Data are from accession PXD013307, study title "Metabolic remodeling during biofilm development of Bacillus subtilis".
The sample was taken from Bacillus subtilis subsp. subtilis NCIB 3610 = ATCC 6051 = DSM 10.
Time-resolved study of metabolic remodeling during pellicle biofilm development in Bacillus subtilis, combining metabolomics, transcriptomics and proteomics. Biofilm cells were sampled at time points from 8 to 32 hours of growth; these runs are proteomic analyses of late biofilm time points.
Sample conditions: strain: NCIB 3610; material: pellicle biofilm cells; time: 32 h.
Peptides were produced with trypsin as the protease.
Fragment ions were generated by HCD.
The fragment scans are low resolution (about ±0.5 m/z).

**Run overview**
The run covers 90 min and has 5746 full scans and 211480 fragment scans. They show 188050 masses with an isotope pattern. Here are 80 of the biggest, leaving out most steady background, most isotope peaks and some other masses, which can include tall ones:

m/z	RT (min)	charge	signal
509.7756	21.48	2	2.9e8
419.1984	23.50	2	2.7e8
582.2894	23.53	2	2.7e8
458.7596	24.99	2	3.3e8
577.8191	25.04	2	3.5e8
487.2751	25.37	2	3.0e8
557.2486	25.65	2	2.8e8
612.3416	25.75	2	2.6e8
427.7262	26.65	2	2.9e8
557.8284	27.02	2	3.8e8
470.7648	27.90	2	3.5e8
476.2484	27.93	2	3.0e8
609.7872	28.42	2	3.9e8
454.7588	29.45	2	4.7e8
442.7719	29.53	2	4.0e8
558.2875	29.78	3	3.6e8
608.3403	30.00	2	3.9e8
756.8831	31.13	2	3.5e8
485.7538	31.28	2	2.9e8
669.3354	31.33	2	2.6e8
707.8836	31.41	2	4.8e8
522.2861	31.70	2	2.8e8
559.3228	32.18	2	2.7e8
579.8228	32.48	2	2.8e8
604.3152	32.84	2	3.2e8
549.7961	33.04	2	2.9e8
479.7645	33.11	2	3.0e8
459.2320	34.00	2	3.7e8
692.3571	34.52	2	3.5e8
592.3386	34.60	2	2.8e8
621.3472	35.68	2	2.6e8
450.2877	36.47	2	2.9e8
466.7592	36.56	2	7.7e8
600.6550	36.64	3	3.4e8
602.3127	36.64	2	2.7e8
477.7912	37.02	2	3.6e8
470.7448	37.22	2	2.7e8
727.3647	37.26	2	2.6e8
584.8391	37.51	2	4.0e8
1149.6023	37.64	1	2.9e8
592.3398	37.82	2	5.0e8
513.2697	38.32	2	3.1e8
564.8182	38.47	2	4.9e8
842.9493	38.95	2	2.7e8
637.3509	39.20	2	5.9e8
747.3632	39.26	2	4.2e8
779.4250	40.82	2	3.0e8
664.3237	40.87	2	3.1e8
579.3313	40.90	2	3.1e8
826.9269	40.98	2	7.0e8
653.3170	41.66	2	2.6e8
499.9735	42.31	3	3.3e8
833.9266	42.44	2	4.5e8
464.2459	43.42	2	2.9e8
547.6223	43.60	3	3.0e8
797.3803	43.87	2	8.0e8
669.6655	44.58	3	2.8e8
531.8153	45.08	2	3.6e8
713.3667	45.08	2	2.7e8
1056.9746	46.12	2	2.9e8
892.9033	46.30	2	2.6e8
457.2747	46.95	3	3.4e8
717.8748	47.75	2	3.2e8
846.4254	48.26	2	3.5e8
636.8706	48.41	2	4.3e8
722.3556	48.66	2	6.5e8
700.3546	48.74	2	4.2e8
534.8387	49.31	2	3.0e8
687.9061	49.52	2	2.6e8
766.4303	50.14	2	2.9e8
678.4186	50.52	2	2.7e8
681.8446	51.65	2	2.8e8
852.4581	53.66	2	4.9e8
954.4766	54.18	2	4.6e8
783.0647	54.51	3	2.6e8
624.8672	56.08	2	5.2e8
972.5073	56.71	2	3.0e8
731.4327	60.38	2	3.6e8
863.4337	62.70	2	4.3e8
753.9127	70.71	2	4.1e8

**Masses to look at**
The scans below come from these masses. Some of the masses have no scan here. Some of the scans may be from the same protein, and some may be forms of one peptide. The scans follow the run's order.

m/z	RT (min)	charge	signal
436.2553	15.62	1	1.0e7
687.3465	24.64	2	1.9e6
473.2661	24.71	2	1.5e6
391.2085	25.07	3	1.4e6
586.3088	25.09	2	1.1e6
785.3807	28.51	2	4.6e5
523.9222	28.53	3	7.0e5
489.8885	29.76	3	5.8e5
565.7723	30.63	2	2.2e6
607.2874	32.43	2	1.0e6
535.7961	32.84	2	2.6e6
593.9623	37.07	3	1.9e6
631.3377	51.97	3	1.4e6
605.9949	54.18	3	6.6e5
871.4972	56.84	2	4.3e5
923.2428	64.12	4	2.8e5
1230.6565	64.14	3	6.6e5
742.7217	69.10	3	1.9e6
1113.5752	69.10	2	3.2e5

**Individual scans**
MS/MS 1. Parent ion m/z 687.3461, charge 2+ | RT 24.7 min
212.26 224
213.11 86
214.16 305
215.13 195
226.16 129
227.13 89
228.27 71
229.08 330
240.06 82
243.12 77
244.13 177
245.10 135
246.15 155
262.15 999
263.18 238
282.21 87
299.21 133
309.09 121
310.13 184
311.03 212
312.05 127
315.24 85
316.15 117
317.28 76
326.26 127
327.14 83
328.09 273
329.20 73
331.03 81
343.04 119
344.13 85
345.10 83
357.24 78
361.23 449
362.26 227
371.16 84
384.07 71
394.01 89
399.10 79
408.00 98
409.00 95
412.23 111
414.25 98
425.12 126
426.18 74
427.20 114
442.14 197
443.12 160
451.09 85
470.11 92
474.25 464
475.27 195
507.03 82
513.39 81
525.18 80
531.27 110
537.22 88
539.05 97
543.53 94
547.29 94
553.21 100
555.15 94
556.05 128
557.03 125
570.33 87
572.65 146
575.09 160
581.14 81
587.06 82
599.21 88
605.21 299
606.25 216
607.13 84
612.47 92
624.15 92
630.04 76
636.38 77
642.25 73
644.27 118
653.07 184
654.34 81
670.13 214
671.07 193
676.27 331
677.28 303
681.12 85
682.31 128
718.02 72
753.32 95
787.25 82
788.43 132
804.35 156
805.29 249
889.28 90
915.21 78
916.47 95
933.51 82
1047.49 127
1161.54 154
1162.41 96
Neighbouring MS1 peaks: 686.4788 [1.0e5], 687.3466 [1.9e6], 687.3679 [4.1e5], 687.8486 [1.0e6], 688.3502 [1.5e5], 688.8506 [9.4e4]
Peak labels:
262.15: y2 +DK
361.23: y3 +V
474.25: y4 +L
605.21: y5 +M
676.27: y6 +A
804.35: y7 +Q
214.16: b2 +VN
328.09: b3 +N
442.14: b4 +N
570.33: b5 +Q
244.13: y2-H2O
310.13: b3-H2O
311.03: b3-NH3
425.12: b4-NH3
553.21: b5-NH3
414.25: a4
475.27: y4 M+1
Likeliest peptide: VNNNQQAMLVDK (near certain, 99%)
Source protein: UDP-glucose 6-dehydrogenase YwqF (ywqF, P96718)

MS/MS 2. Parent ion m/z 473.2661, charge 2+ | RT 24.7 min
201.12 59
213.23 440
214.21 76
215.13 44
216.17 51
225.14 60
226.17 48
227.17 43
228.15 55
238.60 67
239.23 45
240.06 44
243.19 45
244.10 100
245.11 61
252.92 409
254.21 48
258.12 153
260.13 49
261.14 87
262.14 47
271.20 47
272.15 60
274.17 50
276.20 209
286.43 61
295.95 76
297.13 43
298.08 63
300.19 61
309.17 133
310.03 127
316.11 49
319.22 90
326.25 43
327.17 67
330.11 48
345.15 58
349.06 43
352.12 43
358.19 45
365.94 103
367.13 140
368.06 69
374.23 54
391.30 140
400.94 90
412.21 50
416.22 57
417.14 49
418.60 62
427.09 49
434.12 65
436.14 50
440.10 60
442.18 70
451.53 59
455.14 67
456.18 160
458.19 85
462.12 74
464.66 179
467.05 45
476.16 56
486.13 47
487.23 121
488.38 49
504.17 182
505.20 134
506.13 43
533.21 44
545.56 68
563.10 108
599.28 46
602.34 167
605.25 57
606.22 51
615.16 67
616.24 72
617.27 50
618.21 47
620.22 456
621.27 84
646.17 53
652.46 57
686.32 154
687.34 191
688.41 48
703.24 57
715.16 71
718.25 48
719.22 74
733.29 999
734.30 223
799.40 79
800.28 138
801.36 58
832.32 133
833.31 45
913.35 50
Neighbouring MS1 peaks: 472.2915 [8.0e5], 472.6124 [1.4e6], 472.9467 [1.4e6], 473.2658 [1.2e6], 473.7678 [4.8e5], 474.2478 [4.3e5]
Peak labels:
276.20: y2 +EK
391.30: y3 +D
462.12: y4 +A
563.10: y5 +T
620.22: y6 +G
733.29: y7 +I
367.13: y7^2+
832.32: y8 +V
213.23: b2 +IV
326.25: b3 +I
799.40: b8
258.12: y2-H2O
621.27: y6 M+1
734.30: y7 M+1
833.31: y8 M+1
Likeliest peptide: IVIGTADEK (near certain, 99%)
Source protein: UDP-glucose 6-dehydrogenase YwqF (ywqF, P96718)

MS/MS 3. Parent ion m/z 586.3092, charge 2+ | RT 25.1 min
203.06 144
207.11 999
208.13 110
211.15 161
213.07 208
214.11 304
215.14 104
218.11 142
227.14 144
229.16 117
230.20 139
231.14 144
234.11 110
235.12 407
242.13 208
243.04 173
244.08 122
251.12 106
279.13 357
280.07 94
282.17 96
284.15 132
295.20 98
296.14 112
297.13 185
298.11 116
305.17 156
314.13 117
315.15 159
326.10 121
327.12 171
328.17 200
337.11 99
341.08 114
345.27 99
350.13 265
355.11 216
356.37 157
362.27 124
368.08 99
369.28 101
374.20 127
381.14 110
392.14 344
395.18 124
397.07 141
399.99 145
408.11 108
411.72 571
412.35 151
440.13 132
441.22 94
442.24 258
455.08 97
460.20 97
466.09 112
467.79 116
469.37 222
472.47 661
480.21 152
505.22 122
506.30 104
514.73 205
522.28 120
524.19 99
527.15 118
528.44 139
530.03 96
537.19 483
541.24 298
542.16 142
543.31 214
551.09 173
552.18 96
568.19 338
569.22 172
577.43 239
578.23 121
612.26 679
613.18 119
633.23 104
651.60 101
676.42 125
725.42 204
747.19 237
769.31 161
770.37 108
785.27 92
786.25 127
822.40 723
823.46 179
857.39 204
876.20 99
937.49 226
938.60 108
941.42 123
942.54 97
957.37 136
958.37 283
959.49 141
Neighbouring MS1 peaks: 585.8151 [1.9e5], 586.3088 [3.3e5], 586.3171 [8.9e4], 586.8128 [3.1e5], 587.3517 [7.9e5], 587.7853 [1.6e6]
Peak labels:
218.11: y2 +AK
355.11: y3 +H
442.24: y4 +S
541.24: y5 +V
612.26: y6 +A
725.42: y7 +I
822.40: y8 +P
411.72: y8^2+
937.49: y9 +D
235.12: b2 +AY
350.13: b3 +D
207.11: a2
577.43: p-H2O^2+
542.16: y5 M+1
613.18: y6 M+1
823.46: y8 M+1
938.60: y9 M+1
Likeliest peptide: AYDPIAVSHAK (near certain, 99%)
Source protein: UDP-glucose 6-dehydrogenase YwqF (ywqF, P96718)

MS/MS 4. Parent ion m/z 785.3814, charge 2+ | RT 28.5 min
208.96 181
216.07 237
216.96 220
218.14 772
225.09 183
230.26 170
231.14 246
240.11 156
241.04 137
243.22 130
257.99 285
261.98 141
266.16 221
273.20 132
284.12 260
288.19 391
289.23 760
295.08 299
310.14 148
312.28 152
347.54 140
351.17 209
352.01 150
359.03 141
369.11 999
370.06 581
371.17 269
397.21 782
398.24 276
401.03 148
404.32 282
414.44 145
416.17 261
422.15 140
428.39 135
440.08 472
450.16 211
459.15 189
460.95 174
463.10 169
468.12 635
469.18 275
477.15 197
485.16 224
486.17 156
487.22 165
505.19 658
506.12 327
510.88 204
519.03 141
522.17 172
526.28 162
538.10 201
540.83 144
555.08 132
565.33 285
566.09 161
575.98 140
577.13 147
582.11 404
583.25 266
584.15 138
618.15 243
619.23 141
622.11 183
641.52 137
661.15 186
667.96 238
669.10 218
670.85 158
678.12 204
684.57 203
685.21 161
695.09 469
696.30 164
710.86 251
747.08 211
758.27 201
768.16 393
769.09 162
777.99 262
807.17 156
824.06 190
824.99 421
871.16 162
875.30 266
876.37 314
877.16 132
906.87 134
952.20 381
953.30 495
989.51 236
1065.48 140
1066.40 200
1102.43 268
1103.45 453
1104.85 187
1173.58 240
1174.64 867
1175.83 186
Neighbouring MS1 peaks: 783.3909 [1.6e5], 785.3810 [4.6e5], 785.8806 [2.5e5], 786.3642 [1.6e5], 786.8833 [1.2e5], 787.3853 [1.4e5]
Peak labels:
218.14: y2 +AK
289.23: y3 +A
404.32: y4 +D
505.19: y5 +T
618.15: y6 +I
875.30: y8 +EQ
1102.43: y10 +NL
1173.58: y11 +A
397.21: b4
468.12: b5 +A
582.11: b6 +N
695.09: b7 +L
952.20: b9 +EQ
1065.48: b10 +I
487.22: y5-H2O
450.16: b5-H2O
807.17: b8-NH3
369.11: a4
398.24: b4 M+1
469.18: b5 M+1
Likeliest peptide: SDGHANLEQITDAAK (near certain, 99%)
Source protein: UDP-glucose 6-dehydrogenase YwqF (ywqF, P96718)

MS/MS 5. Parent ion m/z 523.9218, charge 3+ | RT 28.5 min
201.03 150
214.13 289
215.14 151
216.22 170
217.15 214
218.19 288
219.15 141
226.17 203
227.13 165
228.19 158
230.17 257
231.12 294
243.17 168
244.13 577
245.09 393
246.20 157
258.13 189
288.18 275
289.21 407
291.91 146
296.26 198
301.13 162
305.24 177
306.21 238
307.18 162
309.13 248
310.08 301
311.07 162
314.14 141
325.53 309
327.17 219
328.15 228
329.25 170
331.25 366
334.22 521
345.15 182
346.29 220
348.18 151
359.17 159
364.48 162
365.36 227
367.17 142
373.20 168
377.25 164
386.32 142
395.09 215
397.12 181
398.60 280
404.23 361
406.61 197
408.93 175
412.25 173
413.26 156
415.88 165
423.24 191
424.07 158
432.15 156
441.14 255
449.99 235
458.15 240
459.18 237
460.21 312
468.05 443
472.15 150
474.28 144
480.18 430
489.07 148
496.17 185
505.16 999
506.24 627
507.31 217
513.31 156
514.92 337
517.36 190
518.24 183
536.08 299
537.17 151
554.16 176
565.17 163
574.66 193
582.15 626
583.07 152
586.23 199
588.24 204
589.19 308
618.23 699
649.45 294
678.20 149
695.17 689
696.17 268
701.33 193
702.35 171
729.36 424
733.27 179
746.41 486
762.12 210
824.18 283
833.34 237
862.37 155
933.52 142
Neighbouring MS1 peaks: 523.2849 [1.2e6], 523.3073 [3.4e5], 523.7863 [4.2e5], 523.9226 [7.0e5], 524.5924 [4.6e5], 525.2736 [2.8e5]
Same neutral mass as scan 4, in a different charge state and at about the same time. The peaks in common include scan 4's b5, b6, b7, y2, y3, y4, y5 and y6.
Peak labels:
218.19: y2 +AK
289.21: y3 +A
404.23: y4 +D
505.16: y5 +T
618.23: y6 +I
746.41: y7 +Q
397.12: b4
468.05: b5 +A
582.15: b6 +N
695.17: b7 +L
348.18: b7^2+
824.18: b8 +E
583.07: b6 M+1
696.17: b7 M+1
Likeliest peptide: SDGHANLEQITDAAK (near certain, 99%)
Source protein: UDP-glucose 6-dehydrogenase YwqF (ywqF, P96718)

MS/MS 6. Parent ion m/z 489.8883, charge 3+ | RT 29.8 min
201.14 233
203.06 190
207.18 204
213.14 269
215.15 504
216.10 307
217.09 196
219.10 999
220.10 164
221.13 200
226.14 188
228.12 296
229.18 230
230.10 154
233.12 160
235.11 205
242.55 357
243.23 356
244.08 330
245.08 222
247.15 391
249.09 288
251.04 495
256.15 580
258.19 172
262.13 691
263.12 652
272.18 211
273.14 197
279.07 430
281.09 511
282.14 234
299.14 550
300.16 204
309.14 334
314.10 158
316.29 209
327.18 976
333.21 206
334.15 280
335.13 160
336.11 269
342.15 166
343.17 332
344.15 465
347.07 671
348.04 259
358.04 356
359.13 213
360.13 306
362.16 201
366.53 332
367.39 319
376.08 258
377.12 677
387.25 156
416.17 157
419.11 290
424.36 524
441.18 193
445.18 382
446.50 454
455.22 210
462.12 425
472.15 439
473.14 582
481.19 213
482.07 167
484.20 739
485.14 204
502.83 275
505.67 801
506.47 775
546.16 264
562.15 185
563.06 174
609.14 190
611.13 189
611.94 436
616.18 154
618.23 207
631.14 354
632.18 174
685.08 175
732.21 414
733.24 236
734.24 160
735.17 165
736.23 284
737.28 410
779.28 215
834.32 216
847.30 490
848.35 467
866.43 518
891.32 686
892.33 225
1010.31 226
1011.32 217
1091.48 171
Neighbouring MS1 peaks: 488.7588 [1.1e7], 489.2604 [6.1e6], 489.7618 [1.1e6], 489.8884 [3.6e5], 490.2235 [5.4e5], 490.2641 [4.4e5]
Peak labels:
347.07: y3 +GDR
484.20: y4 +H
631.14: y5 +F
316.29: y5^2+
732.21: y6 +T
366.53: y6^2+
847.30: y7 +D
424.36: y7^2+
1010.31: y8 +Y
505.67: y8^2+
562.15: y9^2+ +I
736.23: b7
419.11: b8^2+ +T
485.14: y4 M+1
632.18: y5 M+1
733.24: y6 M+1
Likeliest peptide: EGSAIYDTFHGDR (near certain, 99%)
Source protein: UDP-glucose 6-dehydrogenase YwqF (ywqF, P96718)

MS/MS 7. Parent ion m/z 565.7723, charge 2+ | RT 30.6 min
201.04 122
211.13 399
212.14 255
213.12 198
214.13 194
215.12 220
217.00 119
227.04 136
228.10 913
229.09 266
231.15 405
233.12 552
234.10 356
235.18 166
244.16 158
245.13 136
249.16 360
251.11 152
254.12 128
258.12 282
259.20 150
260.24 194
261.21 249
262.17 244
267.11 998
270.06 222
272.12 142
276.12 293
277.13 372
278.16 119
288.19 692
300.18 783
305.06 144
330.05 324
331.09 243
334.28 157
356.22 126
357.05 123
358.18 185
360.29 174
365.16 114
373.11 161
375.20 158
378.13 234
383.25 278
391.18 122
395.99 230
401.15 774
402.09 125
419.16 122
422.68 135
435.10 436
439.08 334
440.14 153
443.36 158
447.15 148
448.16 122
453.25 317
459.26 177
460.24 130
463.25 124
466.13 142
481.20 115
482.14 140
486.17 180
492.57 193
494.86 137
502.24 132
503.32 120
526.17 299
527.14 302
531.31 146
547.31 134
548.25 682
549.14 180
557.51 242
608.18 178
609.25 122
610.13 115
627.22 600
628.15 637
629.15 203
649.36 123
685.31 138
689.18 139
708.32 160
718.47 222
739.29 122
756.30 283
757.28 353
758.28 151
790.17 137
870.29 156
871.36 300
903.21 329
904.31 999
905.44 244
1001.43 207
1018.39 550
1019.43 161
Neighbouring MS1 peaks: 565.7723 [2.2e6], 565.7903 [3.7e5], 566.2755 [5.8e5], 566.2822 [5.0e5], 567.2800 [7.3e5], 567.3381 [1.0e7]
Peak labels:
276.12: y2 +EK
439.08: y3 +Y
526.17: y4 +S
627.22: y5 +T
756.30: y6 +E
903.21: y7 +F
228.10: b2 +LN
375.20: b3 +F
258.12: y2-H2O
739.29: y6-NH3
358.18: b3-NH3
486.17: b4-H2O
Likeliest peptide: LNFETSYEK (near certain, 99%)
Source protein: UDP-glucose 6-dehydrogenase YwqF (ywqF, P96718)

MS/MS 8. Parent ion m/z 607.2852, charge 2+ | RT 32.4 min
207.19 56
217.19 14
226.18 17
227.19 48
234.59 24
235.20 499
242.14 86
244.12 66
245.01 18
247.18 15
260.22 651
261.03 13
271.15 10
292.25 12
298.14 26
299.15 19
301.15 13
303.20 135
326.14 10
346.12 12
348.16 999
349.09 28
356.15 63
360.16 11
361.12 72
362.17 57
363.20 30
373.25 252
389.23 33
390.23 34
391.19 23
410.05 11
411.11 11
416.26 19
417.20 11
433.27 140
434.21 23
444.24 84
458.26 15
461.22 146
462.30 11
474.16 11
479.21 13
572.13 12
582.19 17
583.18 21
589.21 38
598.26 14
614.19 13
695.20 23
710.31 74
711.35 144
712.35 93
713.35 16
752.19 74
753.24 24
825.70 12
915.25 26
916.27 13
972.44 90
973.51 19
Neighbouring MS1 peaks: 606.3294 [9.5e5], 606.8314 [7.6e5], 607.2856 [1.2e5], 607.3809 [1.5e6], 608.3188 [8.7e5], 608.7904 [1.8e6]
Peak labels:
244.12: y2 +PK
695.20: y6
348.16: y6^2+
752.19: y7 +G
915.25: y8 +Y
972.44: y9 +G
242.14: b3 +AGI
227.19: y2-NH3
373.25: y3-H2O
444.24: b5-H2O
753.24: y7 M+1
916.27: y8 M+1
973.51: y9 M+1
Likeliest peptide: AGIGYGGSC(+57.02)FPK (very likely, 90%)
Source protein: UDP-glucose 6-dehydrogenase YwqF (ywqF, P96718) (or a close relative)

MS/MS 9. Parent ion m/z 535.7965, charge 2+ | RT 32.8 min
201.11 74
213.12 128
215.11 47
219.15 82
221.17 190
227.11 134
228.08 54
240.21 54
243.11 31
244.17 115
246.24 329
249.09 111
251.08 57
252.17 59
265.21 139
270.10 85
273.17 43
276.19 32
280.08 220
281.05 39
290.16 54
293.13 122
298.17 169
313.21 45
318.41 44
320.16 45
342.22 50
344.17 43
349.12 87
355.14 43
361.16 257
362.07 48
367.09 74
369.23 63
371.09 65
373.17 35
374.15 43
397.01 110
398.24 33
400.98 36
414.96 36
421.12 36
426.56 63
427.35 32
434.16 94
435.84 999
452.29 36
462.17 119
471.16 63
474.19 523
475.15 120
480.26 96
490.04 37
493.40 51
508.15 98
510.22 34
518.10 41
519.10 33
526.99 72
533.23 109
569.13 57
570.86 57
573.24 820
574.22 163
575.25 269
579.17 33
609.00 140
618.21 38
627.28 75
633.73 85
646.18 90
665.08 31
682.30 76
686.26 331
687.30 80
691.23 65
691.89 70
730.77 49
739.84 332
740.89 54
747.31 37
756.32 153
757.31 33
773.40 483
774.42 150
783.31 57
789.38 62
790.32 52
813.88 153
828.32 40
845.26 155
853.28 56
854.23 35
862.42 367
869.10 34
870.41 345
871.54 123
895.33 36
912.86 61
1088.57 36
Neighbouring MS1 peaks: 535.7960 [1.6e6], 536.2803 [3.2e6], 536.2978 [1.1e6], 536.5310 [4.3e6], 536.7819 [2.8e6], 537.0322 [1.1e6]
Peak labels:
290.16: y2 +DR
361.16: y3 +A
474.19: y4 +I
573.24: y5 +V
686.26: y6 +I
773.40: y7 +S
870.41: y8 +P
435.84: y8^2+
201.11: b2 +EA
298.17: b3 +P
756.32: y7-NH3
280.08: b3-H2O
367.09: b4-H2O
480.26: b5-H2O
579.17: b6-H2O
270.10: a3
682.30: a7
362.07: y3 M+1
475.15: y4 M+1
574.22: y5 M+1
687.30: y6 M+1
757.31: y7-NH3 M+1
774.42: y7 M+1
871.54: y8 M+1
Likeliest peptide: EAPSIVIADR (near certain, 99%)
Source protein: UDP-glucose 6-dehydrogenase YwqF (ywqF, P96718)

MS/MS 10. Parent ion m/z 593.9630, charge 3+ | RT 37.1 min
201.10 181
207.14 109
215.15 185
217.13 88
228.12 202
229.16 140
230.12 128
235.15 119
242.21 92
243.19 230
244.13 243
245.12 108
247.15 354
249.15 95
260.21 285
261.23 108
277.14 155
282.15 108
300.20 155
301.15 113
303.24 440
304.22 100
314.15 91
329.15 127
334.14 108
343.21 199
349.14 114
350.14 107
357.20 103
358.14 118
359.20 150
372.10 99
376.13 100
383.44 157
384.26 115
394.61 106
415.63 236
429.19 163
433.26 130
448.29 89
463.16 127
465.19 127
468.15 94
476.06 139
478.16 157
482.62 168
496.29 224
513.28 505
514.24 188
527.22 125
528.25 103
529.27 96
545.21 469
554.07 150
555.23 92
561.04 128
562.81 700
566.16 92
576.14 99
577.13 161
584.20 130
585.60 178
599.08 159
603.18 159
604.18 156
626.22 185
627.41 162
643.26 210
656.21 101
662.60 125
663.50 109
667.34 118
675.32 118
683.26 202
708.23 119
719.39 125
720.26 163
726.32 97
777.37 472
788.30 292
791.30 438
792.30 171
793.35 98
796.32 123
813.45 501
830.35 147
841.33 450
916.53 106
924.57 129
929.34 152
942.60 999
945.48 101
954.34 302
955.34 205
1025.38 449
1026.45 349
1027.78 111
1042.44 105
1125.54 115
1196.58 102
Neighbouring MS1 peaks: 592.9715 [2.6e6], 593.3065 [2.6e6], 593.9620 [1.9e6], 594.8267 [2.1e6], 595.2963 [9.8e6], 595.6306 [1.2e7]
Peak labels:
303.24: y2 +KR
603.18: y5 +GQD
791.30: y7 +GM
954.34: y8 +Y
1025.38: y9 +A
513.28: y9^2+
562.81: y10^2+ +V
719.39: y13^2+ +IEA
777.37: y14^2+ +D
841.33: y16^2+ +GA
228.12: b3 +VGA
343.21: b4 +D
656.21: b7 +IEA
792.30: y7 M+1
955.34: y8 M+1
1026.45: y9 M+1
Likeliest peptide: VGADIEAVAYGMGQDKR (near certain, 99%)
Source protein: UDP-glucose 6-dehydrogenase YwqF (ywqF, P96718)

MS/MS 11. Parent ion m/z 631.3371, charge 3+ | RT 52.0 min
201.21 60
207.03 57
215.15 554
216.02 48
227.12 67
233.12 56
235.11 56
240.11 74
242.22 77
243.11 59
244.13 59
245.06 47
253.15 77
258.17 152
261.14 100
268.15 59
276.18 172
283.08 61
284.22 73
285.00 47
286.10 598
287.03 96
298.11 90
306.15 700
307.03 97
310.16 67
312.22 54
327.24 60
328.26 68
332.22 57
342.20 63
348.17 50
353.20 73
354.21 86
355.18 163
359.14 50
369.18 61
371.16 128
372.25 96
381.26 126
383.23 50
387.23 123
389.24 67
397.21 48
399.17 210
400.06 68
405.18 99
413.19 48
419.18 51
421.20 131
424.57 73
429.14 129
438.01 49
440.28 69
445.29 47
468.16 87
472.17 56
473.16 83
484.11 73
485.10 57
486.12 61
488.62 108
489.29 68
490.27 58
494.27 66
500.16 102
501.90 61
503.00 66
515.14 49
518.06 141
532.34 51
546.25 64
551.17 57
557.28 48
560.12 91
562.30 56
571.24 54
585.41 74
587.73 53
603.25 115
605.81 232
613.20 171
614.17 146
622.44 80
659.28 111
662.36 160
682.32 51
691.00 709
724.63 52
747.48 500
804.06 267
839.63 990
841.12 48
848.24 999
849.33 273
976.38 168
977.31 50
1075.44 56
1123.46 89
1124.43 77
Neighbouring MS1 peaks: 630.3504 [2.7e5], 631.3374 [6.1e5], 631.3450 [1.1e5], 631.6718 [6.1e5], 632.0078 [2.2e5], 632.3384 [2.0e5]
Peak labels:
306.15: y2 +MR
421.20: y3 +D
848.24: y7
976.38: y8 +K
488.62: y8^2+
1123.46: y9 +F
605.81: y10^2+ +S
662.36: y11^2+ +L
691.00: y12^2+ +G
747.48: y13^2+ +L
804.06: y14^2+ +L
839.63: y15^2+ +A
560.12: y15^3+
215.15: b2 +TI
286.10: b3 +A
399.17: b4 +L
518.06: y4-H2O
381.26: b4-H2O
494.27: b5-H2O
258.17: a3
371.16: a4
400.06: b4 M+1
849.33: y7 M+1
977.31: y8 M+1
1124.43: y9 M+1
Likeliest peptide: TIALLGLSFKPNTDDMR (near certain, 99%)
Source protein: UDP-glucose 6-dehydrogenase YwqF (ywqF, P96718)

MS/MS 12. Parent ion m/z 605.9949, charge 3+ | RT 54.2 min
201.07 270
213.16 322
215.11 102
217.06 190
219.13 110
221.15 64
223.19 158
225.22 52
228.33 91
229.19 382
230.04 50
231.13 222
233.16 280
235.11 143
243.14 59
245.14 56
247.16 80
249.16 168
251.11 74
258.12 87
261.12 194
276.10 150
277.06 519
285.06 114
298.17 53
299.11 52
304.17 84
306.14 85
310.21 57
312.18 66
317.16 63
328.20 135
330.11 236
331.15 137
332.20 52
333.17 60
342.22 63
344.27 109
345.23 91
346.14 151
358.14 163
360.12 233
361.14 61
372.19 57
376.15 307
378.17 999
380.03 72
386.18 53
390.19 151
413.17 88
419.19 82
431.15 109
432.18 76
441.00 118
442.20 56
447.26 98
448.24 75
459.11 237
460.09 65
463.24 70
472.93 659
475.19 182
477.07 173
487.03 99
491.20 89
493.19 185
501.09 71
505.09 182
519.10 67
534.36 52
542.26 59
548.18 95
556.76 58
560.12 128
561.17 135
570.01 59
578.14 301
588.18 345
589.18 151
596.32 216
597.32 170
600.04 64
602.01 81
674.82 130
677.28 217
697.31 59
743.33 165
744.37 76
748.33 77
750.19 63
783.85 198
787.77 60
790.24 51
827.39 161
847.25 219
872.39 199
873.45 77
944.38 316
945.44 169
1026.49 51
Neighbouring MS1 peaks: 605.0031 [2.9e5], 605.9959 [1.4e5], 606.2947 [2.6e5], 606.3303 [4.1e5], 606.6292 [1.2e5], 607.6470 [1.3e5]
Peak labels:
306.14: y2 +MR
419.19: y3 +L
548.18: y4 +E
677.28: y5 +E
790.24: y6 +L
847.25: y7 +G
944.38: y8 +P
472.93: y8^2+
386.18: b4
596.32: b6 +PI
743.33: b7 +F
372.19: b7^2+
872.39: b8 +E
1026.49: b10 +PG
358.14: a4
744.37: b7 M+1
873.45: b8 M+1
945.44: y8 M+1
Likeliest peptide: KGISPIFEPGLEELMR (near certain, 99%)
Source protein: UDP-glucose 6-dehydrogenase YwqF (ywqF, P96718)

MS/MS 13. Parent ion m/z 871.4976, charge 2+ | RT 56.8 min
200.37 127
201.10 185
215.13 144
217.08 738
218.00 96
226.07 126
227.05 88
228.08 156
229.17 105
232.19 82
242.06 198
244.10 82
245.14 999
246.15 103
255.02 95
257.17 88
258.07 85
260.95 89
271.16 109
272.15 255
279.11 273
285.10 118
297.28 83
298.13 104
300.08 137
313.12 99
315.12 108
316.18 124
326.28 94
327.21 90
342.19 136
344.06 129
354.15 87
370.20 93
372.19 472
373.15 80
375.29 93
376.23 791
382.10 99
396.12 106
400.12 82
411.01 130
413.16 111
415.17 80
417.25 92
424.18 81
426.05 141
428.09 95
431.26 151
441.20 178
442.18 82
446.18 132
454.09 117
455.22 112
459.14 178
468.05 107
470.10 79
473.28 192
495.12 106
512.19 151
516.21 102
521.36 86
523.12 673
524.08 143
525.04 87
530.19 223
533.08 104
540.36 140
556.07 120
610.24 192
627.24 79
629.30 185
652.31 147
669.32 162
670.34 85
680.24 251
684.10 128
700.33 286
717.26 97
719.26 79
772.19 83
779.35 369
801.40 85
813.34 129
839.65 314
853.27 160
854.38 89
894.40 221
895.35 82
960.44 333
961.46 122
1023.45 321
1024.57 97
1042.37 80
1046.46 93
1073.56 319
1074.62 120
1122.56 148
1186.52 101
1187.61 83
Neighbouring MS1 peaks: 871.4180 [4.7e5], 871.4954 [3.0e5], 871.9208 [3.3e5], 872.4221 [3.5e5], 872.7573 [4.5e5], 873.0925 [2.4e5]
Peak labels:
372.19: y3 +PQK
473.28: y4 +T
530.19: y5 +G
629.30: y6 +V
700.33: y7 +A
813.34: y8 +I
960.44: y9 +F
1073.56: y10 +I
242.06: b3 +GLA
370.20: b4 +Q
441.20: b5 +A
556.07: b6 +D
669.32: b7 +I
354.15: y3-H2O
512.19: y5-H2O
424.18: b5-NH3
652.31: b7-NH3
342.19: a4
413.16: a5
373.15: y3 M+1
670.34: b7 M+1
961.46: y9 M+1
1074.62: y10 M+1
Likeliest peptide: GLAQADIIFIAVGTPQK (near certain, 99%)
Source protein: UDP-glucose 6-dehydrogenase YwqF (ywqF, P96718)

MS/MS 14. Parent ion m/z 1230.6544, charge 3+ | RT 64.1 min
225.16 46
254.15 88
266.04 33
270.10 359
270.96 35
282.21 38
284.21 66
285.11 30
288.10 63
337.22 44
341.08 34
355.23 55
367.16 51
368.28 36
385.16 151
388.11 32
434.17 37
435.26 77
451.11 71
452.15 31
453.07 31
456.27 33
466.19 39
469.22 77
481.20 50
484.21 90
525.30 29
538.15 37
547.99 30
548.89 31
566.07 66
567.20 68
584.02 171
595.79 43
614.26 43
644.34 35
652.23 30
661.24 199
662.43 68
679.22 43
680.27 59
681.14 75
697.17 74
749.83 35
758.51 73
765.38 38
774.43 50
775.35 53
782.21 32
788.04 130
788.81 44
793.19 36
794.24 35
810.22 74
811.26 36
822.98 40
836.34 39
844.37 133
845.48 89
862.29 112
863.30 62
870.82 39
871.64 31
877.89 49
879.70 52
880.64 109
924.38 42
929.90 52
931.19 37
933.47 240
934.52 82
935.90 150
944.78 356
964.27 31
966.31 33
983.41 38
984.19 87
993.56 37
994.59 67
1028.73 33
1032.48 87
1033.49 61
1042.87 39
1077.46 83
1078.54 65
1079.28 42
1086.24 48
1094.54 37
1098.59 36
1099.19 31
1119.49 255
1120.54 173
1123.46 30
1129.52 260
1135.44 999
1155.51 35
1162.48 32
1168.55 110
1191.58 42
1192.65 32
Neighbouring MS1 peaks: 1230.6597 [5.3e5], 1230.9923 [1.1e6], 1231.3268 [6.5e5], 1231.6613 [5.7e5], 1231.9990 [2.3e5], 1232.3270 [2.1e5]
Peak labels:
435.26: y3 +FLR
661.24: y5 +PE
775.35: y6 +N
862.29: y7 +S
933.47: y8 +A
1032.48: y9 +V
1119.49: y10 +S
385.16: b4
484.21: b5 +V
844.37: y7-H2O
270.10: y2-H2O or b3-H2O
662.43: y5 M+1
845.48: y7-H2O M+1
863.30: y7 M+1
934.52: y8 M+1
1033.49: y9 M+1
1120.54: y10 M+1
Likeliest peptide: STVPVGTNDLINGLITEHLAEPVSISVASNPEFLR (near certain, 98%)
Source protein: UDP-glucose 6-dehydrogenase YwqF (ywqF, P96718)

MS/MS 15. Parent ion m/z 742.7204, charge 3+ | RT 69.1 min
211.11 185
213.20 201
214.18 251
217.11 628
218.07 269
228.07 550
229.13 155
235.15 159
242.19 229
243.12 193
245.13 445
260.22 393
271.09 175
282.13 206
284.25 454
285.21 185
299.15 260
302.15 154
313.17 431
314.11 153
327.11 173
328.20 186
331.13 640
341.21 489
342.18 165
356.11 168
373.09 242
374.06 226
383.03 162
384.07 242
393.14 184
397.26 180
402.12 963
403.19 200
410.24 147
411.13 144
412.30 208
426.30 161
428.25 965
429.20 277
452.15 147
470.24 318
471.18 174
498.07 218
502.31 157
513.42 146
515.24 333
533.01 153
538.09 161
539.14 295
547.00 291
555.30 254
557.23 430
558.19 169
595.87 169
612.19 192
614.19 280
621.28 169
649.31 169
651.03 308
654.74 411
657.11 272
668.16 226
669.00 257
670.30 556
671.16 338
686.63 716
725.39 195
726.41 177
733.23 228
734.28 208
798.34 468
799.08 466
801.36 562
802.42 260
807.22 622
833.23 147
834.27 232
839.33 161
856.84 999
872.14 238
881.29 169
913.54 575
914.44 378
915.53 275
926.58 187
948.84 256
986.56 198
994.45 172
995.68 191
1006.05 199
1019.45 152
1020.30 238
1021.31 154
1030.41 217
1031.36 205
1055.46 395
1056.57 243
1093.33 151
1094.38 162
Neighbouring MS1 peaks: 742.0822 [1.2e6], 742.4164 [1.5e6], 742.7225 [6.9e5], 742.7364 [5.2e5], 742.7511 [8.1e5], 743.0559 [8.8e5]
Peak labels:
260.22: y2 +LK
502.31: y4 +EL
649.31: y5 +F
651.03: y11^2+
686.63: y12^2+ +A
807.22: y14^2+ +QI
856.84: y15^2+ +V
217.11: b2 +DT
331.13: b3 +N
402.12: b4 +A
515.24: b5 +L
926.58: b9
242.19: y2-H2O
725.39: b7-NH3
403.19: b4 M+1
Likeliest peptide: DTNALVQIAGNVEHDFELLK (near certain, 99%)
Source protein: UDP-glucose 6-dehydrogenase YwqF (ywqF, P96718)

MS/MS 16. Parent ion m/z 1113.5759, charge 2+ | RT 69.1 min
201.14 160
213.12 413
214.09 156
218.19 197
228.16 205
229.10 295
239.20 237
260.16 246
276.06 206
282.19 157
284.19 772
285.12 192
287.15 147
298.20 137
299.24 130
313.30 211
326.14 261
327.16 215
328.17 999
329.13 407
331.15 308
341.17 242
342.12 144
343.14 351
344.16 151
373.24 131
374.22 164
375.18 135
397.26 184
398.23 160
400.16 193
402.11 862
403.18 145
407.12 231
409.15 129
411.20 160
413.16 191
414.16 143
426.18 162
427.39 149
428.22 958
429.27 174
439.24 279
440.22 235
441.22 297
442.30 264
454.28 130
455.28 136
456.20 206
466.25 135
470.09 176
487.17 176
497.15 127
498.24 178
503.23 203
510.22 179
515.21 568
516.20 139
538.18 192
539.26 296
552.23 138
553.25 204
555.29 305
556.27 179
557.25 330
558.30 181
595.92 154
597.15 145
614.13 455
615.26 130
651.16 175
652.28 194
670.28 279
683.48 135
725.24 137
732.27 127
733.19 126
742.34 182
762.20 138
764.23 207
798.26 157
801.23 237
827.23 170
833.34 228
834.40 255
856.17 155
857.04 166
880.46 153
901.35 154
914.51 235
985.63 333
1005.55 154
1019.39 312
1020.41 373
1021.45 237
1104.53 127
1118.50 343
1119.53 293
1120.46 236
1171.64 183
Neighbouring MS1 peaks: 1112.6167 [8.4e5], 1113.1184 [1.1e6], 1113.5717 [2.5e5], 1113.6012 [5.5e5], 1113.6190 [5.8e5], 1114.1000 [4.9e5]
Same neutral mass as scan 15, in a different charge state and at about the same time. The peaks in common include scan 15's b3, b4, b5 and y2.
Peak labels:
260.16: y2 +LK
373.24: y3 +L
764.23: y6 +DFE
901.35: y7 +H
331.15: b3 +DTN
402.11: b4 +A
515.21: b5 +L
614.13: b6 +V
742.34: b7 +Q
497.15: b5-H2O
498.24: b5-NH3
725.24: b7-NH3
374.22: a4
487.17: a5
1104.53: p-H2O^2+
403.18: b4 M+1
516.20: b5 M+1
615.26: b6 M+1
Likeliest peptide: DTNALVQIAGNVEHDFELLK (near certain, 99%)
Source protein: UDP-glucose 6-dehydrogenase YwqF (ywqF, P96718)

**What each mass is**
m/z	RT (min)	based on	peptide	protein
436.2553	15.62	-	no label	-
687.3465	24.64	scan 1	VNNNQQAMLVDK	ywqF
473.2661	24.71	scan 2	IVIGTADEK	ywqF
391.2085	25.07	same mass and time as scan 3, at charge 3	AYDPIAVSHAK	ywqF
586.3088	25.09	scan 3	AYDPIAVSHAK	ywqF
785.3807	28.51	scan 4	SDGHANLEQITDAAK	ywqF
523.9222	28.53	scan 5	SDGHANLEQITDAAK	ywqF
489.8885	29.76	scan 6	EGSAIYDTFHGDR	ywqF
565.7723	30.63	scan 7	LNFETSYEK	ywqF
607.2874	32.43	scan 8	AGIGYGGSC(+57.02)FPK	ywqF (or a close relative)
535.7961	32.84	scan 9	EAPSIVIADR	ywqF
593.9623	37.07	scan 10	VGADIEAVAYGMGQDKR	ywqF
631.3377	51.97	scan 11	TIALLGLSFKPNTDDMR	ywqF
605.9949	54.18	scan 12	KGISPIFEPGLEELMR	ywqF
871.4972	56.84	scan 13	GLAQADIIFIAVGTPQK	ywqF
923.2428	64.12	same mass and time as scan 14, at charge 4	STVPVGTNDLINGLITEHLAEPVSISVASNPEFLR	ywqF
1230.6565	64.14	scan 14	STVPVGTNDLINGLITEHLAEPVSISVASNPEFLR	ywqF
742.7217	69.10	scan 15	DTNALVQIAGNVEHDFELLK	ywqF
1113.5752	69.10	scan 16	DTNALVQIAGNVEHDFELLK	ywqF

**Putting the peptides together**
- Scans 1, 2, 3, 4, 5, 6, 7, 8, 9, 10, 11, 12, 13, 14, 15 and 16: 14 peptides of UDP-glucose 6-dehydrogenase YwqF (ywqF, P96718). These scans cover residues 41-56, 64-104, 120-176, 228-244, 252-283, 288-299, 311-337 and 347-357 of its 440 residues. 1 of the peptides could also come from a close relative.